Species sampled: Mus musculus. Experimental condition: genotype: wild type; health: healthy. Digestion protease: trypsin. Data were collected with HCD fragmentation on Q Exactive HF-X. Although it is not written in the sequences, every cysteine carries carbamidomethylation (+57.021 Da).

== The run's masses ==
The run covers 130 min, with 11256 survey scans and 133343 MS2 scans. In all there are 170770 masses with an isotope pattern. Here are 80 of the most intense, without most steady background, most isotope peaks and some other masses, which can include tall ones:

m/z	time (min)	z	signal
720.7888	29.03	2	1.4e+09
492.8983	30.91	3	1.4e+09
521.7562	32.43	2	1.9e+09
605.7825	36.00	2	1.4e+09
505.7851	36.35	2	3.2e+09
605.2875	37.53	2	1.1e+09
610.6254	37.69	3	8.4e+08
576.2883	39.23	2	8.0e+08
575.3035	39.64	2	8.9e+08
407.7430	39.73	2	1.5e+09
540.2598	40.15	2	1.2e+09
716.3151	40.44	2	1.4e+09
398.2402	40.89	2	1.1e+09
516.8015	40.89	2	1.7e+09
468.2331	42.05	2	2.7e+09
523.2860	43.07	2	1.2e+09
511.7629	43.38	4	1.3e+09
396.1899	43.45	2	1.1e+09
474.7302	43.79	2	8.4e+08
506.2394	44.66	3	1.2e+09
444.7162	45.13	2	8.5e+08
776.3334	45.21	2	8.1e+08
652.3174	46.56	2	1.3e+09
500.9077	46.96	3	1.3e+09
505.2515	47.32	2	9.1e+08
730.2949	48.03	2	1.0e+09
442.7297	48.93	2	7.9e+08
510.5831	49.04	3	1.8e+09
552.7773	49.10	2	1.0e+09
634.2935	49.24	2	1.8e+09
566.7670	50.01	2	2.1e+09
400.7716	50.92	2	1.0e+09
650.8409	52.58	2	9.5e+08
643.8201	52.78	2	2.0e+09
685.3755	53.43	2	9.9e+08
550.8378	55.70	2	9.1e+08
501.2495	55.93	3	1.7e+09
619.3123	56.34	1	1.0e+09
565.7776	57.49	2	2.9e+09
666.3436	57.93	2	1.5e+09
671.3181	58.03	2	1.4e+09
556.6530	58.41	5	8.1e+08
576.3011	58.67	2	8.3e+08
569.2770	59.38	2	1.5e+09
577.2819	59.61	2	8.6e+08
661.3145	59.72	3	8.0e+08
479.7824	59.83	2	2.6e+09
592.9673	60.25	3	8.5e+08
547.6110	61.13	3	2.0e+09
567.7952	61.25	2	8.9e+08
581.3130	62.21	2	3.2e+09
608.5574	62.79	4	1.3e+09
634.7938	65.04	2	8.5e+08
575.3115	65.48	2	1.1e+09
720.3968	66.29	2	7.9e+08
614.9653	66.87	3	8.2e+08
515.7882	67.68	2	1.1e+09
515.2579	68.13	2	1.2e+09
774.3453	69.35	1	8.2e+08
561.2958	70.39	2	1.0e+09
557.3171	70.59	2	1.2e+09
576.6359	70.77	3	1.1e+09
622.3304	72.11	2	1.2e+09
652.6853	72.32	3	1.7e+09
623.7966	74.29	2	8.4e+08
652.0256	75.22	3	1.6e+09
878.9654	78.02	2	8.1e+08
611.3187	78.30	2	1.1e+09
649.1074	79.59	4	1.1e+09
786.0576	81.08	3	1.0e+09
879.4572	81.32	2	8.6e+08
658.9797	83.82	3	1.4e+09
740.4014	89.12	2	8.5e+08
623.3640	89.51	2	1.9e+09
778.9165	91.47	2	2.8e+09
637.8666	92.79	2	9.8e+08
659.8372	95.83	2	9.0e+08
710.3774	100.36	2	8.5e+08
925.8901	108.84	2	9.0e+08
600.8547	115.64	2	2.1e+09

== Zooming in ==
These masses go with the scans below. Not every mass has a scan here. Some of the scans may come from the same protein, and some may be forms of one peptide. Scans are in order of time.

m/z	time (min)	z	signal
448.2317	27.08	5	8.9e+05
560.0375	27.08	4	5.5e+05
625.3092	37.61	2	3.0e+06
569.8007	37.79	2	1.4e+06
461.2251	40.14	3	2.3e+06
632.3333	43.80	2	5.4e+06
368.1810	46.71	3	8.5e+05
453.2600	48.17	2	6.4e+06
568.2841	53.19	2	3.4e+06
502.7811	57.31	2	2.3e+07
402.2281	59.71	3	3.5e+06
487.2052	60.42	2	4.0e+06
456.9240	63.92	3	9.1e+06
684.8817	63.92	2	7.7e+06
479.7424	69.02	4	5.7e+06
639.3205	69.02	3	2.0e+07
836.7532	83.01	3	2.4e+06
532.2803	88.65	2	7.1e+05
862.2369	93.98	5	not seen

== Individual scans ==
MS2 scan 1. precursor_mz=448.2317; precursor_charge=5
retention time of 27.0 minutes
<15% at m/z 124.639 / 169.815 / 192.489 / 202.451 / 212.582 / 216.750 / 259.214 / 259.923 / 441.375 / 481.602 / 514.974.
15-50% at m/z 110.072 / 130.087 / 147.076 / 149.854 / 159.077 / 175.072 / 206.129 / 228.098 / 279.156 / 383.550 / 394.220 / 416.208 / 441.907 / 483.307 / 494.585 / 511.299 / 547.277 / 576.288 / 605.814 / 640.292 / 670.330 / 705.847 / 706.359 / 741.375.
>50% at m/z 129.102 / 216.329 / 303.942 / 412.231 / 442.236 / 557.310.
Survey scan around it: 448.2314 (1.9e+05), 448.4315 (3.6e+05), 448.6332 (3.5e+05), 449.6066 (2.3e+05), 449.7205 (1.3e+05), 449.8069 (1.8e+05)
Explained peaks: y10++ = 605.814, y11++ = 670.330, y12++ = 705.847, y13++ = 741.375, y13+++ = 494.585, y15+++ = 547.277, y16+++ = 576.288, b4 = 412.231, b5 = 511.299, y1-H2O = 129.102, y1-NH3 = 130.087, b4-H2O = 394.220, a5 = 483.307, Imm-H = 110.072
First choice: RPASVSSAAAEHEAREPSKEK, 90%
Protein: Interferon regulatory factor 2-binding protein 2 (Irf2bp2, E9Q1P8)

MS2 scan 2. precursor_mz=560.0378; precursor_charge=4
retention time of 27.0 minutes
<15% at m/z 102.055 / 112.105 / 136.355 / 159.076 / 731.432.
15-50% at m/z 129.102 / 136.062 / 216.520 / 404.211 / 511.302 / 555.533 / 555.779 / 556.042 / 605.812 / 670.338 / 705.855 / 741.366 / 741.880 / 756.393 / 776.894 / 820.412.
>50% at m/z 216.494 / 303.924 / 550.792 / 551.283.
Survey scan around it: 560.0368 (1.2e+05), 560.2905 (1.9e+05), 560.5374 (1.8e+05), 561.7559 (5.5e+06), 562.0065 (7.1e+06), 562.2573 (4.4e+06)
Same neutral mass as scan 1, at another charge and at about the same time. Recurring here: scan 1's b5, y10++, y11++, y12++ and y13++.
Explained peaks: y10++ = 605.812, y10+++ = 404.211, y11++ = 670.338, y12++ = 705.855, y13++ = 741.366, y14++ = 776.894, y15++ = 820.412, b5 = 511.302, b8 = 756.393, y1-H2O = 129.102, precursor-H2O++++ = 555.533, precursor-NH3++++ = 555.779, Imm-E = 102.055
First choice: RPASVSSAAAEHEAREPSKEK, 90%
Protein: Interferon regulatory factor 2-binding protein 2 (Irf2bp2, E9Q1P8)

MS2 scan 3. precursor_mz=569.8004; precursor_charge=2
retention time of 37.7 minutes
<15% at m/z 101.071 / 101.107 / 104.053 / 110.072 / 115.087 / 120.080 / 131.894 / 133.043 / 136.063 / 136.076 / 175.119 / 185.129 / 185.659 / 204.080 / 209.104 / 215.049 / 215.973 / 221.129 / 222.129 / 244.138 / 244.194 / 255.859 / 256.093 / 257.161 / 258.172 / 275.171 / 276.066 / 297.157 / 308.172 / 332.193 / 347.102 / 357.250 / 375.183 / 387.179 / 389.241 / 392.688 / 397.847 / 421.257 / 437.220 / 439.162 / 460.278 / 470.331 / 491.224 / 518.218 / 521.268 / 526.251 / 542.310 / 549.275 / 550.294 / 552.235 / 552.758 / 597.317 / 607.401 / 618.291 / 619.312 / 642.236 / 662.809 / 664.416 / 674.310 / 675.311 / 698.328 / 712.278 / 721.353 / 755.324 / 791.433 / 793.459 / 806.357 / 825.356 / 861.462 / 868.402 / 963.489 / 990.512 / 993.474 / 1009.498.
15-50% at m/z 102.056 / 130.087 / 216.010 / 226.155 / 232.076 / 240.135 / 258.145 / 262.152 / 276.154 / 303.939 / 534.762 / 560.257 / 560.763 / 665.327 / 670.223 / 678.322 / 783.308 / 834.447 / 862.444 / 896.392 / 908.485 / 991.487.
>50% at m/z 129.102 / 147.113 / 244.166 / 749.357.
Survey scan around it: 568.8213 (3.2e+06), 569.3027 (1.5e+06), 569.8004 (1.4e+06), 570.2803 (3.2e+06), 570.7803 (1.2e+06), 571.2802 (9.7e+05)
Explained peaks: none
First choice: no confident match
Part of the spectrum fits: ACDEGHIIPK (2+, m/z 570.28): y1 = 147.113, b2 = 232.076, y2 = 244.166, b3 = 347.102, y3 = 357.250, y4 = 470.331, y6 = 664.416, b6 = 670.223, b7 = 783.308, y7 = 793.459, b8 = 896.392, y8 = 908.485

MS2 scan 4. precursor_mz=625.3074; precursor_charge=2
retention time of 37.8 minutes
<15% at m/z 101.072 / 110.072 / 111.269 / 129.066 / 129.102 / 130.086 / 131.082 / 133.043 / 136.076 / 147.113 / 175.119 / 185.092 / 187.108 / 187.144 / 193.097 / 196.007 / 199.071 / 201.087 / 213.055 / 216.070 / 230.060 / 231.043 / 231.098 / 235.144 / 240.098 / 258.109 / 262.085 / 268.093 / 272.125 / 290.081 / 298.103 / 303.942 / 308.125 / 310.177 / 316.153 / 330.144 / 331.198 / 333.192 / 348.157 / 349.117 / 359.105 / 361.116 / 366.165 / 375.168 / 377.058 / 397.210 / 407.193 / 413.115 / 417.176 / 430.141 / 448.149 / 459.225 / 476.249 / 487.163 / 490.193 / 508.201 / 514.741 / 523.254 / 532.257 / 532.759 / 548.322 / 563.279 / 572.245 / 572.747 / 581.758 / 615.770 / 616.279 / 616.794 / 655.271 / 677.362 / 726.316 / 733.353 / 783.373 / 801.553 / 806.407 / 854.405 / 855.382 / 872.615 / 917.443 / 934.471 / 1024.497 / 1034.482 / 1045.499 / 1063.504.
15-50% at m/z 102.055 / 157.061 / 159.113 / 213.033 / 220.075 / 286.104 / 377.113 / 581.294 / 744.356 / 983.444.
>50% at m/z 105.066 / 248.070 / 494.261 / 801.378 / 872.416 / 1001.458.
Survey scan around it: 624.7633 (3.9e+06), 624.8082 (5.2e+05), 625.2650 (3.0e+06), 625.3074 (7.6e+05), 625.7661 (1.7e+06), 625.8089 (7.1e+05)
Explained peaks: y1 = 147.113, y2 = 333.192, y4 = 548.322, y5 = 677.362, y6 = 806.407, y7 = 934.471, y8 = 1063.504, y8++ = 532.257, b2 = 187.108, b3 = 316.153, y1-H2O = 129.102, y1-NH3 = 130.086, y7-NH3 = 917.443, y7-NH3++ = 459.225, y8-H2O = 1045.499, y8-H2O++ = 523.254, a2 = 159.113, precursor-NH3++ = 616.794, Imm-Q = 101.072, Imm-E = 102.055, y8++ 13C = 532.759
First choice: SVEQEESKWK, 90%
Protein: Kinectin (Ktn1, Q61595)
Probable co-eluting peptide: SCEAGYSPSYK (2+, m/z 624.76): b2 = 248.070, y2 = 310.177, b3 = 377.113, y3 = 397.210, b4 = 448.149, y4 = 494.261, y5 = 581.294, y6 = 744.356, y7 = 801.378, y8 = 872.416, y9 = 1001.458

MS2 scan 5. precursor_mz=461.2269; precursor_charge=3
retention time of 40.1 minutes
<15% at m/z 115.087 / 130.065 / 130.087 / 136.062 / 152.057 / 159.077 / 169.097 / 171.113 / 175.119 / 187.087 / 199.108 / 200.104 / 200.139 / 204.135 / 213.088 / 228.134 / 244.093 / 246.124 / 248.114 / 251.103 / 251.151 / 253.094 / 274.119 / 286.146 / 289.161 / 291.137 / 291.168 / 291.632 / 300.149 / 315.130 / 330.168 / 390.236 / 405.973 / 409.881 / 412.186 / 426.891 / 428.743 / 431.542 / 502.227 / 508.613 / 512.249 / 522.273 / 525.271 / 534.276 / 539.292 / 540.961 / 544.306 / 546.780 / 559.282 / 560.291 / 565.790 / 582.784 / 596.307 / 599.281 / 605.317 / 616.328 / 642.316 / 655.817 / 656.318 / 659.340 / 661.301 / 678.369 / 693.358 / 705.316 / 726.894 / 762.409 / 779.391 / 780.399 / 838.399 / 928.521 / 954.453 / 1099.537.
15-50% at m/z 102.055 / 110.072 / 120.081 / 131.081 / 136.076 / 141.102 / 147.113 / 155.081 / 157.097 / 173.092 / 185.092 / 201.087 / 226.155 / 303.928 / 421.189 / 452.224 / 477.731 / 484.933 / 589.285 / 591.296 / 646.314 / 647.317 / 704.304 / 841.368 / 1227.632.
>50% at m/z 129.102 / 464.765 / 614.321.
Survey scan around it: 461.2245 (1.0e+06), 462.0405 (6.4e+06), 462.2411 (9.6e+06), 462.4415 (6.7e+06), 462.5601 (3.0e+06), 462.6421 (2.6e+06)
Explained peaks: y1 = 175.119, y3 = 289.161, y4 = 452.224, y5 = 589.285, y6 = 704.304, y7 = 841.368, y7++ = 421.189, y8 = 954.453, y8++ = 477.731, y9++ = 534.276, y10++ = 591.296, y11++ = 655.817, b2 = 201.087, b3 = 315.130, y7-H2O++ = 412.186, y9-H2O++ = 525.271, y10-NH3++ = 582.784, a2 = 173.092, Imm-E = 102.055, Imm-H = 110.072, Imm-Y = 136.076, y11++ 13C = 656.318
First choice: AENLLHDHYGGR, 99%
Protein: GDP-fucose protein O-fucosyltransferase 2 (Pofut2, Q8VHI3)

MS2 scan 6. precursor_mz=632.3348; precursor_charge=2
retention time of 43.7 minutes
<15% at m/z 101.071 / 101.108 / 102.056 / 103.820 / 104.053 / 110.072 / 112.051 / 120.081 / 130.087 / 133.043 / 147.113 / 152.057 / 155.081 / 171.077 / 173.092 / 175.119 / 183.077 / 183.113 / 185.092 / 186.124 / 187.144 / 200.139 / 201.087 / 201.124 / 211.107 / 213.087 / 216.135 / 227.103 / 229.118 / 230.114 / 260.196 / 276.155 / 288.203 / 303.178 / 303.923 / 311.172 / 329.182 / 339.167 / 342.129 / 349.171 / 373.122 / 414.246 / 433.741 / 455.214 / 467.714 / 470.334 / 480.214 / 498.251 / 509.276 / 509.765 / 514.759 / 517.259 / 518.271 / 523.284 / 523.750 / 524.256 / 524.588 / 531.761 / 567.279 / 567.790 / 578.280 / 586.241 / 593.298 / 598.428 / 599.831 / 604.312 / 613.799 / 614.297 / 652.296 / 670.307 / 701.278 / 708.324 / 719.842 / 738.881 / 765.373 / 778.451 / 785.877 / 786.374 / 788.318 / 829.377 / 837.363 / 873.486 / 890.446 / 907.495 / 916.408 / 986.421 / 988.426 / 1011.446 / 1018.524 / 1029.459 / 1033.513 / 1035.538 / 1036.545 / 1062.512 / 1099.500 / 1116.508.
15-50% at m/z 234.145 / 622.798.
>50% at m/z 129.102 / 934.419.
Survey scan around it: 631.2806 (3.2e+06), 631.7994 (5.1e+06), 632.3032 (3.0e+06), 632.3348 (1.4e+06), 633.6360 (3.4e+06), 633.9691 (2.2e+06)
Explained peaks: y1 = 147.113, y2 = 260.196, y6 = 778.451, y7 = 907.495, y8 = 1035.538, y8++ = 518.271, b2 = 229.118, y1-H2O = 129.102, y1-NH3 = 130.087, y7-NH3 = 890.446, y8-NH3 = 1018.524, y8-H2O++ = 509.276, y8-NH3++ = 509.765, b2-H2O = 211.107, b3-H2O = 339.167, a1 = 102.056, a2 = 201.124, a3 = 329.182, Imm-Q = 101.071, Imm-K = 101.108, Imm-F = 120.081, y8 13C = 1036.545
First choice: EVQEENKFLK, 90%
Protein: Kinectin (Ktn1, Q61595)

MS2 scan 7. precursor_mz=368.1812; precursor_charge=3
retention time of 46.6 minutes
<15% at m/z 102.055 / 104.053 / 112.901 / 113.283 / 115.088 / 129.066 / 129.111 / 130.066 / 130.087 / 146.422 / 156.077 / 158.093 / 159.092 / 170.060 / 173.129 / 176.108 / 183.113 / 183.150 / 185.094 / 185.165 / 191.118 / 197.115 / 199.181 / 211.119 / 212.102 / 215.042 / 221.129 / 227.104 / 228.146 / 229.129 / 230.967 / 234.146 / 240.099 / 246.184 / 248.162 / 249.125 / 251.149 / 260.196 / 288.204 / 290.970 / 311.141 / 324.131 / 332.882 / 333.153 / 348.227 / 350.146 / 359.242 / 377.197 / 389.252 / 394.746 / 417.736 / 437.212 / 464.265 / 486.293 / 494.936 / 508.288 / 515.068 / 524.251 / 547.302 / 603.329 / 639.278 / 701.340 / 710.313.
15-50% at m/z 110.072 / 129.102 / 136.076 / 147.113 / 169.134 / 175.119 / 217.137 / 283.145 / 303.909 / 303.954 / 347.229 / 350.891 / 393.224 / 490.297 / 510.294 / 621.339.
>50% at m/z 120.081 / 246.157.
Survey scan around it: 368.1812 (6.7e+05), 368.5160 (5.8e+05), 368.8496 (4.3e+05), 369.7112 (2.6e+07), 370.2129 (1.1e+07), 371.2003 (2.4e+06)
Explained peaks: y1 = 175.119, y2 = 246.157, y3 = 393.224, y3++ = 197.115, y4 = 464.265, b3 = 324.131, b4 = 437.212, b5 = 524.251, b6 = 639.278, b7 = 710.313, y1-NH3 = 158.093, y2-H2O = 228.146, y2-NH3 = 229.129, b6-H2O++ = 311.141, Imm-E = 102.055, Imm-H = 110.072, Imm-F = 120.081
First choice: GEHLSDAFAR, 99%
Protein: Glutathione S-transferase theta-1 (Gstt1, Q64471)

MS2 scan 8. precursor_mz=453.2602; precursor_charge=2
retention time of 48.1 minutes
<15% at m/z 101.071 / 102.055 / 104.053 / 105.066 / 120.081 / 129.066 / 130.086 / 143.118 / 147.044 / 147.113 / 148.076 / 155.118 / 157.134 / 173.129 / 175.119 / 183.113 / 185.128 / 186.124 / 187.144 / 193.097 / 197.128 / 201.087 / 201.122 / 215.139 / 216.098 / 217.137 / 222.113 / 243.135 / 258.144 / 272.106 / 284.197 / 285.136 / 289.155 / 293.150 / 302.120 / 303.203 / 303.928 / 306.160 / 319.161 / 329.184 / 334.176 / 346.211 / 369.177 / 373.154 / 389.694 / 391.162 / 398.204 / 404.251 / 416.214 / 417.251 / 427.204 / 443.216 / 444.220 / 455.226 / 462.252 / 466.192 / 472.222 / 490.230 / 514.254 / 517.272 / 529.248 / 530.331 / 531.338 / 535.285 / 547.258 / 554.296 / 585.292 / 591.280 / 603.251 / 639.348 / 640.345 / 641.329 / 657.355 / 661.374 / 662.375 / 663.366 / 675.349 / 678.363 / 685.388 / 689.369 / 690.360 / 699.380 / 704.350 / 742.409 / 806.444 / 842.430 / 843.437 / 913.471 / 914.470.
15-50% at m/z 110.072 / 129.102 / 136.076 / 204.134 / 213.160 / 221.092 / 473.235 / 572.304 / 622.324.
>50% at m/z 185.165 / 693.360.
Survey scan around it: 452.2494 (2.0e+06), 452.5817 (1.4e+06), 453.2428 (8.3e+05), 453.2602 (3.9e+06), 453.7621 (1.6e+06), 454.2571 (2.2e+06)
Explained peaks: y1 = 147.113, y2 = 204.134, y3 = 303.203, y4 = 404.251, y6 = 622.324, y7 = 693.360, y8 = 806.444, b2 = 213.160, b3 = 284.197, y1-H2O = 129.102, y1-NH3 = 130.086, y2-H2O = 186.124, y7-H2O = 675.349, a2 = 185.165, internal IA-CO = 157.134, internal TV-CO = 173.129, internal TV-H2O = 183.113, internal IA = 185.128, internal TV = 201.122, internal TVG = 258.144, internal ASMT = 391.162, Imm-M = 104.053
First choice: VIASMTVGK, 98%
Protein: AP-1 complex subunit beta-1 (Ap1b1, O35643)
Probable co-eluting peptide: KAEIAGSIAAHMR (3+, m/z 452.25): y1 = 175.119, y2 = 306.160, b3 = 329.184, y3 = 443.216, y4 = 514.254, y5 = 585.292, b7 = 657.355, y8 = 842.430, y9 = 913.471

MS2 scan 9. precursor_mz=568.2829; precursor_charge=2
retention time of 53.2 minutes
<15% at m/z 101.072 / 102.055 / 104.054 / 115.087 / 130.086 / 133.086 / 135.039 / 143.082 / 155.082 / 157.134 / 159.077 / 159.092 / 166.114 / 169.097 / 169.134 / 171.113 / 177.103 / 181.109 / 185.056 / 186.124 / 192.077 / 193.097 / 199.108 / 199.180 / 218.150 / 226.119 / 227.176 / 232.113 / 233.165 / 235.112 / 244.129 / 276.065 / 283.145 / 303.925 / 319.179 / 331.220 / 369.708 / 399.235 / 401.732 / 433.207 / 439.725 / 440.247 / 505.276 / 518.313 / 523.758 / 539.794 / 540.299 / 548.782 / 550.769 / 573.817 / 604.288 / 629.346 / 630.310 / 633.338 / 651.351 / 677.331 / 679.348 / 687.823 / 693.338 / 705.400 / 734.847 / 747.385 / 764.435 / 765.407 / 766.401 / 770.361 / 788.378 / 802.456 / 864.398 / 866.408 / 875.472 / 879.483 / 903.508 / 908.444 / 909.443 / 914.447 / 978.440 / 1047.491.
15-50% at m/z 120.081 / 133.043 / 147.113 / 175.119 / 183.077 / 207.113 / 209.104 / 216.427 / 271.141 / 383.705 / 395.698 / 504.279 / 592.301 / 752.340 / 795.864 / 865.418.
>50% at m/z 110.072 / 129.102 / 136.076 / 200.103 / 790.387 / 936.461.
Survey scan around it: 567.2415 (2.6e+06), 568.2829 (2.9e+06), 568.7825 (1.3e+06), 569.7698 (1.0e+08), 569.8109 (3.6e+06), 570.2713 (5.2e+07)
Explained peaks: y1 = 147.113, y2 = 218.150, y4 = 505.276, y6 = 752.340, y7 = 865.418, y8 = 936.461, b2 = 200.103, b3 = 271.141, y1-H2O = 129.102, y1-NH3 = 130.086, y9-NH3 = 1047.491, y9-H2O++ = 523.758, b2-NH3 = 183.077, Imm-Q = 101.072, Imm-C(cam) = 133.043, Imm-W = 159.092
First choice: AQALCSWTAK, 99%
Protein: Intersectin-2 (Itsn2, Q9Z0R6)

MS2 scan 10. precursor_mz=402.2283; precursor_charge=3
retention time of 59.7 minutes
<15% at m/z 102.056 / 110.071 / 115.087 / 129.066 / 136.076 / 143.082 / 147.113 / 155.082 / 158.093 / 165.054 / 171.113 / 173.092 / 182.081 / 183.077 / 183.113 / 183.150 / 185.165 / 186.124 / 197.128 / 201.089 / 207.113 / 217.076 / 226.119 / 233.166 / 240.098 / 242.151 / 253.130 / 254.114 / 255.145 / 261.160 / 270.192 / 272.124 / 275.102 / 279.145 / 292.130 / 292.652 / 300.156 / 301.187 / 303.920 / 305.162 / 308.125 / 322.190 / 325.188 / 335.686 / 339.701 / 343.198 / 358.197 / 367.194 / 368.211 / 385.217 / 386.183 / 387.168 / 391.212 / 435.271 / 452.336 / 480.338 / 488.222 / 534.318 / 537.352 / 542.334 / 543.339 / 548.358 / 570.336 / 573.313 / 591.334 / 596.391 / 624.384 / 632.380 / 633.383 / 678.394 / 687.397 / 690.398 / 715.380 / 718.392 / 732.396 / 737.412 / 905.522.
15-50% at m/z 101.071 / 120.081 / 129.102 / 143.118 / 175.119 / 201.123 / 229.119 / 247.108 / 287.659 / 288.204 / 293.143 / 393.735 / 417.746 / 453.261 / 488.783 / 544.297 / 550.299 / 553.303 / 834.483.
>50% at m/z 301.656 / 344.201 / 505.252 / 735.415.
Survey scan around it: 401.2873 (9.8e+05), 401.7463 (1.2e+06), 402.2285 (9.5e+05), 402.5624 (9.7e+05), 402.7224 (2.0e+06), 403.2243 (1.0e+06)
Explained peaks: y1 = 175.119, y2 = 322.190, y3 = 435.271, y4 = 550.299, y5 = 678.394, y5++ = 339.701, y6 = 735.415, y6++ = 368.211, y7 = 834.483, y7++ = 417.746, y8 = 905.522, y8++ = 453.261, y9++ = 488.783, y10++ = 553.303, b2 = 229.119, b3 = 300.156, y1-NH3 = 158.093, y2-NH3 = 305.162, y6-NH3 = 718.392, y10-H2O++ = 544.297, a2 = 201.123, internal AAV = 242.151, internal EAA-H2O = 254.114, internal EAA = 272.124, Imm-E = 102.056, Imm-F = 120.081
First choice: VEAAVGKDLFR, 99%
Protein: Glutathione S-transferase theta-1 (Gstt1, Q64471)

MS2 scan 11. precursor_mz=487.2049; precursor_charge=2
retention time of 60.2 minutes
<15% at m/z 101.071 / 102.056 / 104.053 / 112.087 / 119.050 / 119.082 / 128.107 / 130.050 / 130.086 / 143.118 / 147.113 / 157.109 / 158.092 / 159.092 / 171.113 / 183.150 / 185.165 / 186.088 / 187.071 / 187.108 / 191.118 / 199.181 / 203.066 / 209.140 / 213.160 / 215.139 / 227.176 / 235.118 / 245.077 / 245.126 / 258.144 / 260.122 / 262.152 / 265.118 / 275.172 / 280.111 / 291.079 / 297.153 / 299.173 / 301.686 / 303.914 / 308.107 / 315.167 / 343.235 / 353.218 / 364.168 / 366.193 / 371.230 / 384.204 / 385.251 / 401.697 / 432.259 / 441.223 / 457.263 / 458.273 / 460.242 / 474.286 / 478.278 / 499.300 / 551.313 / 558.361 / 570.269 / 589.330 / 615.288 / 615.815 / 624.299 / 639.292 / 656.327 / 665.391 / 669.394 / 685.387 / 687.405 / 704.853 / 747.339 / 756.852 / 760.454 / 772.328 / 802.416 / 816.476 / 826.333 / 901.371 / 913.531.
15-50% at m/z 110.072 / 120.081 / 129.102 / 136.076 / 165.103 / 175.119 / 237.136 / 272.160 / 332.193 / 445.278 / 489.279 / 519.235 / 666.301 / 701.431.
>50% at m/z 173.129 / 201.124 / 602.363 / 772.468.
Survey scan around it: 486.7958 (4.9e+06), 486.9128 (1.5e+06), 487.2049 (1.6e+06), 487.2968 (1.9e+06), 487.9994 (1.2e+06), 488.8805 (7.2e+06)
Explained peaks: y1 = 175.119, y2 = 262.152, y4 = 519.235, y4++ = 260.122, y5 = 666.301, y6 = 826.333, b2 = 308.107, y1-H2O = 157.109, y1-NH3 = 158.092, y2-NH3 = 245.126, a2 = 280.111, Imm-R-NH3 = 112.087, Imm-F = 120.081
First choice: FCFPCSR, 99%
Protein: Interferon regulatory factor 2-binding protein 2 (Irf2bp2, E9Q1P8) (or a close relative)

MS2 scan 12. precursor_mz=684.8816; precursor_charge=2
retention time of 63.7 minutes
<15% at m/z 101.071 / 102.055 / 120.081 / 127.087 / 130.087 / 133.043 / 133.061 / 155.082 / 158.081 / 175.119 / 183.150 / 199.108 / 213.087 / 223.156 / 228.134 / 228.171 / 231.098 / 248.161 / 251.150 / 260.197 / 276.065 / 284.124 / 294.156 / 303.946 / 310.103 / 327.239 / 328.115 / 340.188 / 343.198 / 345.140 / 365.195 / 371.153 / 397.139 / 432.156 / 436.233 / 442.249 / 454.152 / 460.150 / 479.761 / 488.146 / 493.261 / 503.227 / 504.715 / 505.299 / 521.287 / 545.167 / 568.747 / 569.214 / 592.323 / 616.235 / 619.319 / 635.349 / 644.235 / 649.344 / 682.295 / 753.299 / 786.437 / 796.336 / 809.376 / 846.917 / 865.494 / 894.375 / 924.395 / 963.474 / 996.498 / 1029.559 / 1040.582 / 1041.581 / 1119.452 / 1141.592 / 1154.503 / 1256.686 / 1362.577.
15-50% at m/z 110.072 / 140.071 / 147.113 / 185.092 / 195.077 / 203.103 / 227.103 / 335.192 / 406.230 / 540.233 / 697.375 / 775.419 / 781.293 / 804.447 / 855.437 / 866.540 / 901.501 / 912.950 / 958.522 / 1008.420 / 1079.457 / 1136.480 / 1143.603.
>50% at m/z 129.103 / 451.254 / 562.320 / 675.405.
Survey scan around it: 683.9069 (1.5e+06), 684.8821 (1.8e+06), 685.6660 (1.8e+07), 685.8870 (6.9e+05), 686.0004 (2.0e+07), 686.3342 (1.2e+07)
Explained peaks: y1 = 147.113, y2 = 260.197, y8 = 866.540, y10 = 1141.592, y11++ = 635.349, b2 = 228.171, b3 = 343.198, b4 = 503.227, y1-H2O = 129.103, y1-NH3 = 130.087, Imm-C(cam) = 133.043
First choice: VKDCPPADLIIK, 90%
Protein: Glutathione S-transferase theta-1 (Gstt1, Q64471)

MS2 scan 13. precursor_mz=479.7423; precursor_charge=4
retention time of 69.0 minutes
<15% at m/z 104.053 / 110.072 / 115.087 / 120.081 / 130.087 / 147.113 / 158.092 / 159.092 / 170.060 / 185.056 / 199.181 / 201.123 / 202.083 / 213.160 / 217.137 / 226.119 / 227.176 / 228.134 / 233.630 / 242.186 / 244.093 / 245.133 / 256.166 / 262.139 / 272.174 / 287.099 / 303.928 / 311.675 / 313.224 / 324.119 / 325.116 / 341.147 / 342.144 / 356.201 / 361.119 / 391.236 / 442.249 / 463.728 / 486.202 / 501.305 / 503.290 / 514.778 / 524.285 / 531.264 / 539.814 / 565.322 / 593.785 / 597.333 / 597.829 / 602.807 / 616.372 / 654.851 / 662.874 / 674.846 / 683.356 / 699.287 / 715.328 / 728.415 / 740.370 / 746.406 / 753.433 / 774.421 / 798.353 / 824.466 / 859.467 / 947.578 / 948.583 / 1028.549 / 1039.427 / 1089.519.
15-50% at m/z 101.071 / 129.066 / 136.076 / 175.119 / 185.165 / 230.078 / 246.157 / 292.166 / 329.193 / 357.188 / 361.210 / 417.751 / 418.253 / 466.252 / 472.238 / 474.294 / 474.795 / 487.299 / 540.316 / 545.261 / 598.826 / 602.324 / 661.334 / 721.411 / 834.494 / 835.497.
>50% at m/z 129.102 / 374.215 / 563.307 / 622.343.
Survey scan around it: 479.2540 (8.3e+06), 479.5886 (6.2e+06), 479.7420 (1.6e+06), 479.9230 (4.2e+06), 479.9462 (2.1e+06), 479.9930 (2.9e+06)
Explained peaks: y1 = 175.119, y2 = 246.157, y3 = 374.215, y4 = 487.299, y5 = 602.324, b2 = 292.166, b3 = 391.236, b6 = 740.370, b7++ = 463.728, b8 = 1089.519, b8++ = 545.261, b9++ = 593.785, b11++ = 715.328, y1-NH3 = 158.092, y3-H2O = 356.201, y3-NH3 = 357.188, internal PQD = 341.147, internal PDHWY = 699.287, Imm-Q = 101.071, Imm-H = 110.072, Imm-Y = 136.076, Imm-W = 159.092
First choice: YKVPDHWYPQDLQAR, 99%
Protein: Glutathione S-transferase theta-1 (Gstt1, Q64471)

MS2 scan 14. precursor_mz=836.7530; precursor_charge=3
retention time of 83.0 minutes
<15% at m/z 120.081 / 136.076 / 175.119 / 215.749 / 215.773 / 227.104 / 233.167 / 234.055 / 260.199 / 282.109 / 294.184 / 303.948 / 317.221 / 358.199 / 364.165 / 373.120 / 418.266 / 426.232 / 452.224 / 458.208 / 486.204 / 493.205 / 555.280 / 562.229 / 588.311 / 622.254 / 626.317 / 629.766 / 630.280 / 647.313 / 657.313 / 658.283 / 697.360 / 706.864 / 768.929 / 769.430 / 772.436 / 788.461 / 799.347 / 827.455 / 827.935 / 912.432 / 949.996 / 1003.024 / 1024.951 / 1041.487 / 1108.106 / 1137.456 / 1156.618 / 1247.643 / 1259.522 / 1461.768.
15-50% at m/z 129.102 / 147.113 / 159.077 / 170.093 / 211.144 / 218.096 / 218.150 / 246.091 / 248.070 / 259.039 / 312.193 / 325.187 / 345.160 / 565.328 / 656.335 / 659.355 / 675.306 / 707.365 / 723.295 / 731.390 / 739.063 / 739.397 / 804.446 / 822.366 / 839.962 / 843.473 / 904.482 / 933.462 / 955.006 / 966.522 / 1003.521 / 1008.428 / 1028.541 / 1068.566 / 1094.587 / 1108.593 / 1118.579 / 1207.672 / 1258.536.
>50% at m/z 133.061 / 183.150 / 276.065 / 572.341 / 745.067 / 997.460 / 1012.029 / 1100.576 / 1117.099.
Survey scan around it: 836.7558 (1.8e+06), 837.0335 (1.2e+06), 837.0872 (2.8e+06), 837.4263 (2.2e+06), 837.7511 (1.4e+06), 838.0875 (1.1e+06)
Explained peaks: y1 = 147.113, y2 = 218.150, y3 = 317.221, y4 = 418.266, y5 = 565.328, y9 = 966.522, y10 = 1094.587, y11 = 1207.672, y14++ = 768.929, y15++ = 804.446, y16++ = 839.962, y17++ = 904.482, y18++ = 955.006, y19++ = 1012.029, y20++ = 1068.566, y21++ = 1117.099, y21+++ = 745.067, b2 = 276.065, b3 = 373.120, b4 = 486.204, y1-H2O = 129.102, y19-H2O++ = 1003.024, y19-NH3++ = 1003.521, y21-H2O++ = 1108.106, y21-NH3++ = 1108.593, a2 = 248.070, a4 = 458.208, internal PLN = 325.187, internal PLNTE = 555.280, internal PLNTEA = 626.317, Imm-F = 120.081, y14++ 13C = 769.430
First choice: DCPLNTEAASNKLQSSNIFTVAK, 99%
Protein: AP-1 complex subunit beta-1 (Ap1b1, O35643)

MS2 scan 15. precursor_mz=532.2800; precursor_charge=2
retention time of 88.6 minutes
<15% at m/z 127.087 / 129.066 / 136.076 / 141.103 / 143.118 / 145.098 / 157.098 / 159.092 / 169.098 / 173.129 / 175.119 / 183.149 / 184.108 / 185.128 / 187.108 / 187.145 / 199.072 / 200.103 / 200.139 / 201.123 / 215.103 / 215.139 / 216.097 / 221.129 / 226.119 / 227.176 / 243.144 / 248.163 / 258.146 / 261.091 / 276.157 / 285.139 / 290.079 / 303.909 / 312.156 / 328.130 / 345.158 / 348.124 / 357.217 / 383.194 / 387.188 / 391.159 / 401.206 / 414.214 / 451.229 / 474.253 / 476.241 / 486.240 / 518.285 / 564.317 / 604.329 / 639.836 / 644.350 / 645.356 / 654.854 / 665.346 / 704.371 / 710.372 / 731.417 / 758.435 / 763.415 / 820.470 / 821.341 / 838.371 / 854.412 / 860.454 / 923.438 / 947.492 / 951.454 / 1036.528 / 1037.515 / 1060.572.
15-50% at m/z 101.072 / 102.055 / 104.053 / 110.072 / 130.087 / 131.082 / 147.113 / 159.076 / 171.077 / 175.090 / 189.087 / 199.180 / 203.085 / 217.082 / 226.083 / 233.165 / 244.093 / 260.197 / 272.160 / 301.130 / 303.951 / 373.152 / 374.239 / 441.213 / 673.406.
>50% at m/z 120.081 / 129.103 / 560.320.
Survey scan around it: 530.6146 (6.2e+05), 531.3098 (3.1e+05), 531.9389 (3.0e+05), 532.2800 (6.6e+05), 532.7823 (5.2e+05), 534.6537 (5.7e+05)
Explained peaks: y1 = 147.113, y2 = 260.197, y3 = 374.239, y4 = 560.320, y5 = 673.406, y6 = 820.470, b2 = 244.093, b3 = 391.159, y1-H2O = 129.103, y1-NH3 = 130.087, y3-NH3 = 357.217, b2-H2O = 226.083, b3-H2O = 373.152, b4-H2O = 486.240, a1 = 102.055, a2 = 216.097, internal IWN = 414.214, Imm-F = 120.081, Imm-W = 159.092
First choice: ENFIWNLK, 90%
Protein: Hydroxylysine kinase (Hykk, Q5U5V2)

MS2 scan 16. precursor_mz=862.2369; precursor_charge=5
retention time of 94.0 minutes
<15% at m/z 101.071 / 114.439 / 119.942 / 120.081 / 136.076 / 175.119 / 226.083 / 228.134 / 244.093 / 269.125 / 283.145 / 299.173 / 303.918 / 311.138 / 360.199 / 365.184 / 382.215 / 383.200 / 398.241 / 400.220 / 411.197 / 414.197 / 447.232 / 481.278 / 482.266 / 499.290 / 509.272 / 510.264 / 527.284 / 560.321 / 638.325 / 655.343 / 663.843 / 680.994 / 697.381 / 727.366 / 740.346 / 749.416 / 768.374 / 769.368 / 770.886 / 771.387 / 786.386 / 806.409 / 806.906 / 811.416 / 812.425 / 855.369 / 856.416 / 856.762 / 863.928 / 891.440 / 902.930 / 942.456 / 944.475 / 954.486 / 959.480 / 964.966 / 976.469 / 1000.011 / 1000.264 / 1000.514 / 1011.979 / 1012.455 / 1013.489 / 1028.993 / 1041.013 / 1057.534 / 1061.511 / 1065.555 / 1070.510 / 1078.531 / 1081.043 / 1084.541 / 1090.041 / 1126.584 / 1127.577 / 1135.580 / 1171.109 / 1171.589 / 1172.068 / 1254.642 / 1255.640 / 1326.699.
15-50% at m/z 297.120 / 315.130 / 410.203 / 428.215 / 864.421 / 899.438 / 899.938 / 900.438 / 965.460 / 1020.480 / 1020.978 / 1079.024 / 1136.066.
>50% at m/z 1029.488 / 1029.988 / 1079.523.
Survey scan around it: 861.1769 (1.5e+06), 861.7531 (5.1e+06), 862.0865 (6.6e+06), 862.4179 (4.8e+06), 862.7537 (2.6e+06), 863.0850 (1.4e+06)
Explained peaks: none
First choice: unidentified

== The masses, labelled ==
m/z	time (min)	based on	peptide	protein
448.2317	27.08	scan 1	RPASVSSAAAEHEAREPSKEK	Irf2bp2
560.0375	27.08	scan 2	RPASVSSAAAEHEAREPSKEK	Irf2bp2
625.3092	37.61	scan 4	SVEQEESKWK	Ktn1
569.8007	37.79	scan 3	unlabelled	-
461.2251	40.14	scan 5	AENLLHDHYGGR	Pofut2
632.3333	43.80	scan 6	EVQEENKFLK	Ktn1
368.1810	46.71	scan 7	GEHLSDAFAR	Gstt1
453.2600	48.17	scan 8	VIASMTVGK	Ap1b1
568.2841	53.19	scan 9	AQALCSWTAK	Itsn2
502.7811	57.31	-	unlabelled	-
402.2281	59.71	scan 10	VEAAVGKDLFR	Gstt1
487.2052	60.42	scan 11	FCFPCSR	Irf2bp2 (or a close relative)
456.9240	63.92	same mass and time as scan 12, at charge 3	VKDCPPADLIIK	Gstt1
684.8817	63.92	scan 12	VKDCPPADLIIK	Gstt1
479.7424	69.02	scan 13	YKVPDHWYPQDLQAR	Gstt1
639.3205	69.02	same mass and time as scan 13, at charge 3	YKVPDHWYPQDLQAR	Gstt1
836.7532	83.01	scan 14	DCPLNTEAASNKLQSSNIFTVAK	Ap1b1
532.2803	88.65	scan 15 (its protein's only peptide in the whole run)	ENFIWNLK	Hykk (rests on one peptide)
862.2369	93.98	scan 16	unlabelled	-

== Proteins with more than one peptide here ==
- Scans 1, 2 and 11: 2 peptides of Interferon regulatory factor 2-binding protein 2 (Irf2bp2, E9Q1P8). These scans cover residues 223-243 and 512-518 of its 570 residues. 1 of the peptides could also come from a close relative.
- Scans 4 and 6: 2 peptides of Kinectin (Ktn1, Q61595). These scans cover residues 945-954 and 1132-1141 of its 1327 residues.
- Scans 7, 10, 12 and 13: 4 peptides of Glutathione S-transferase theta-1 (Gstt1, Q64471). These scans cover residues 38-47, 78-92, 198-208 and 217-228 of its 240 residues.
- Scans 8 and 14: 2 peptides of AP-1 complex subunit beta-1 (Ap1b1, O35643). These scans cover residues 37-45 and 862-884 of its 943 residues.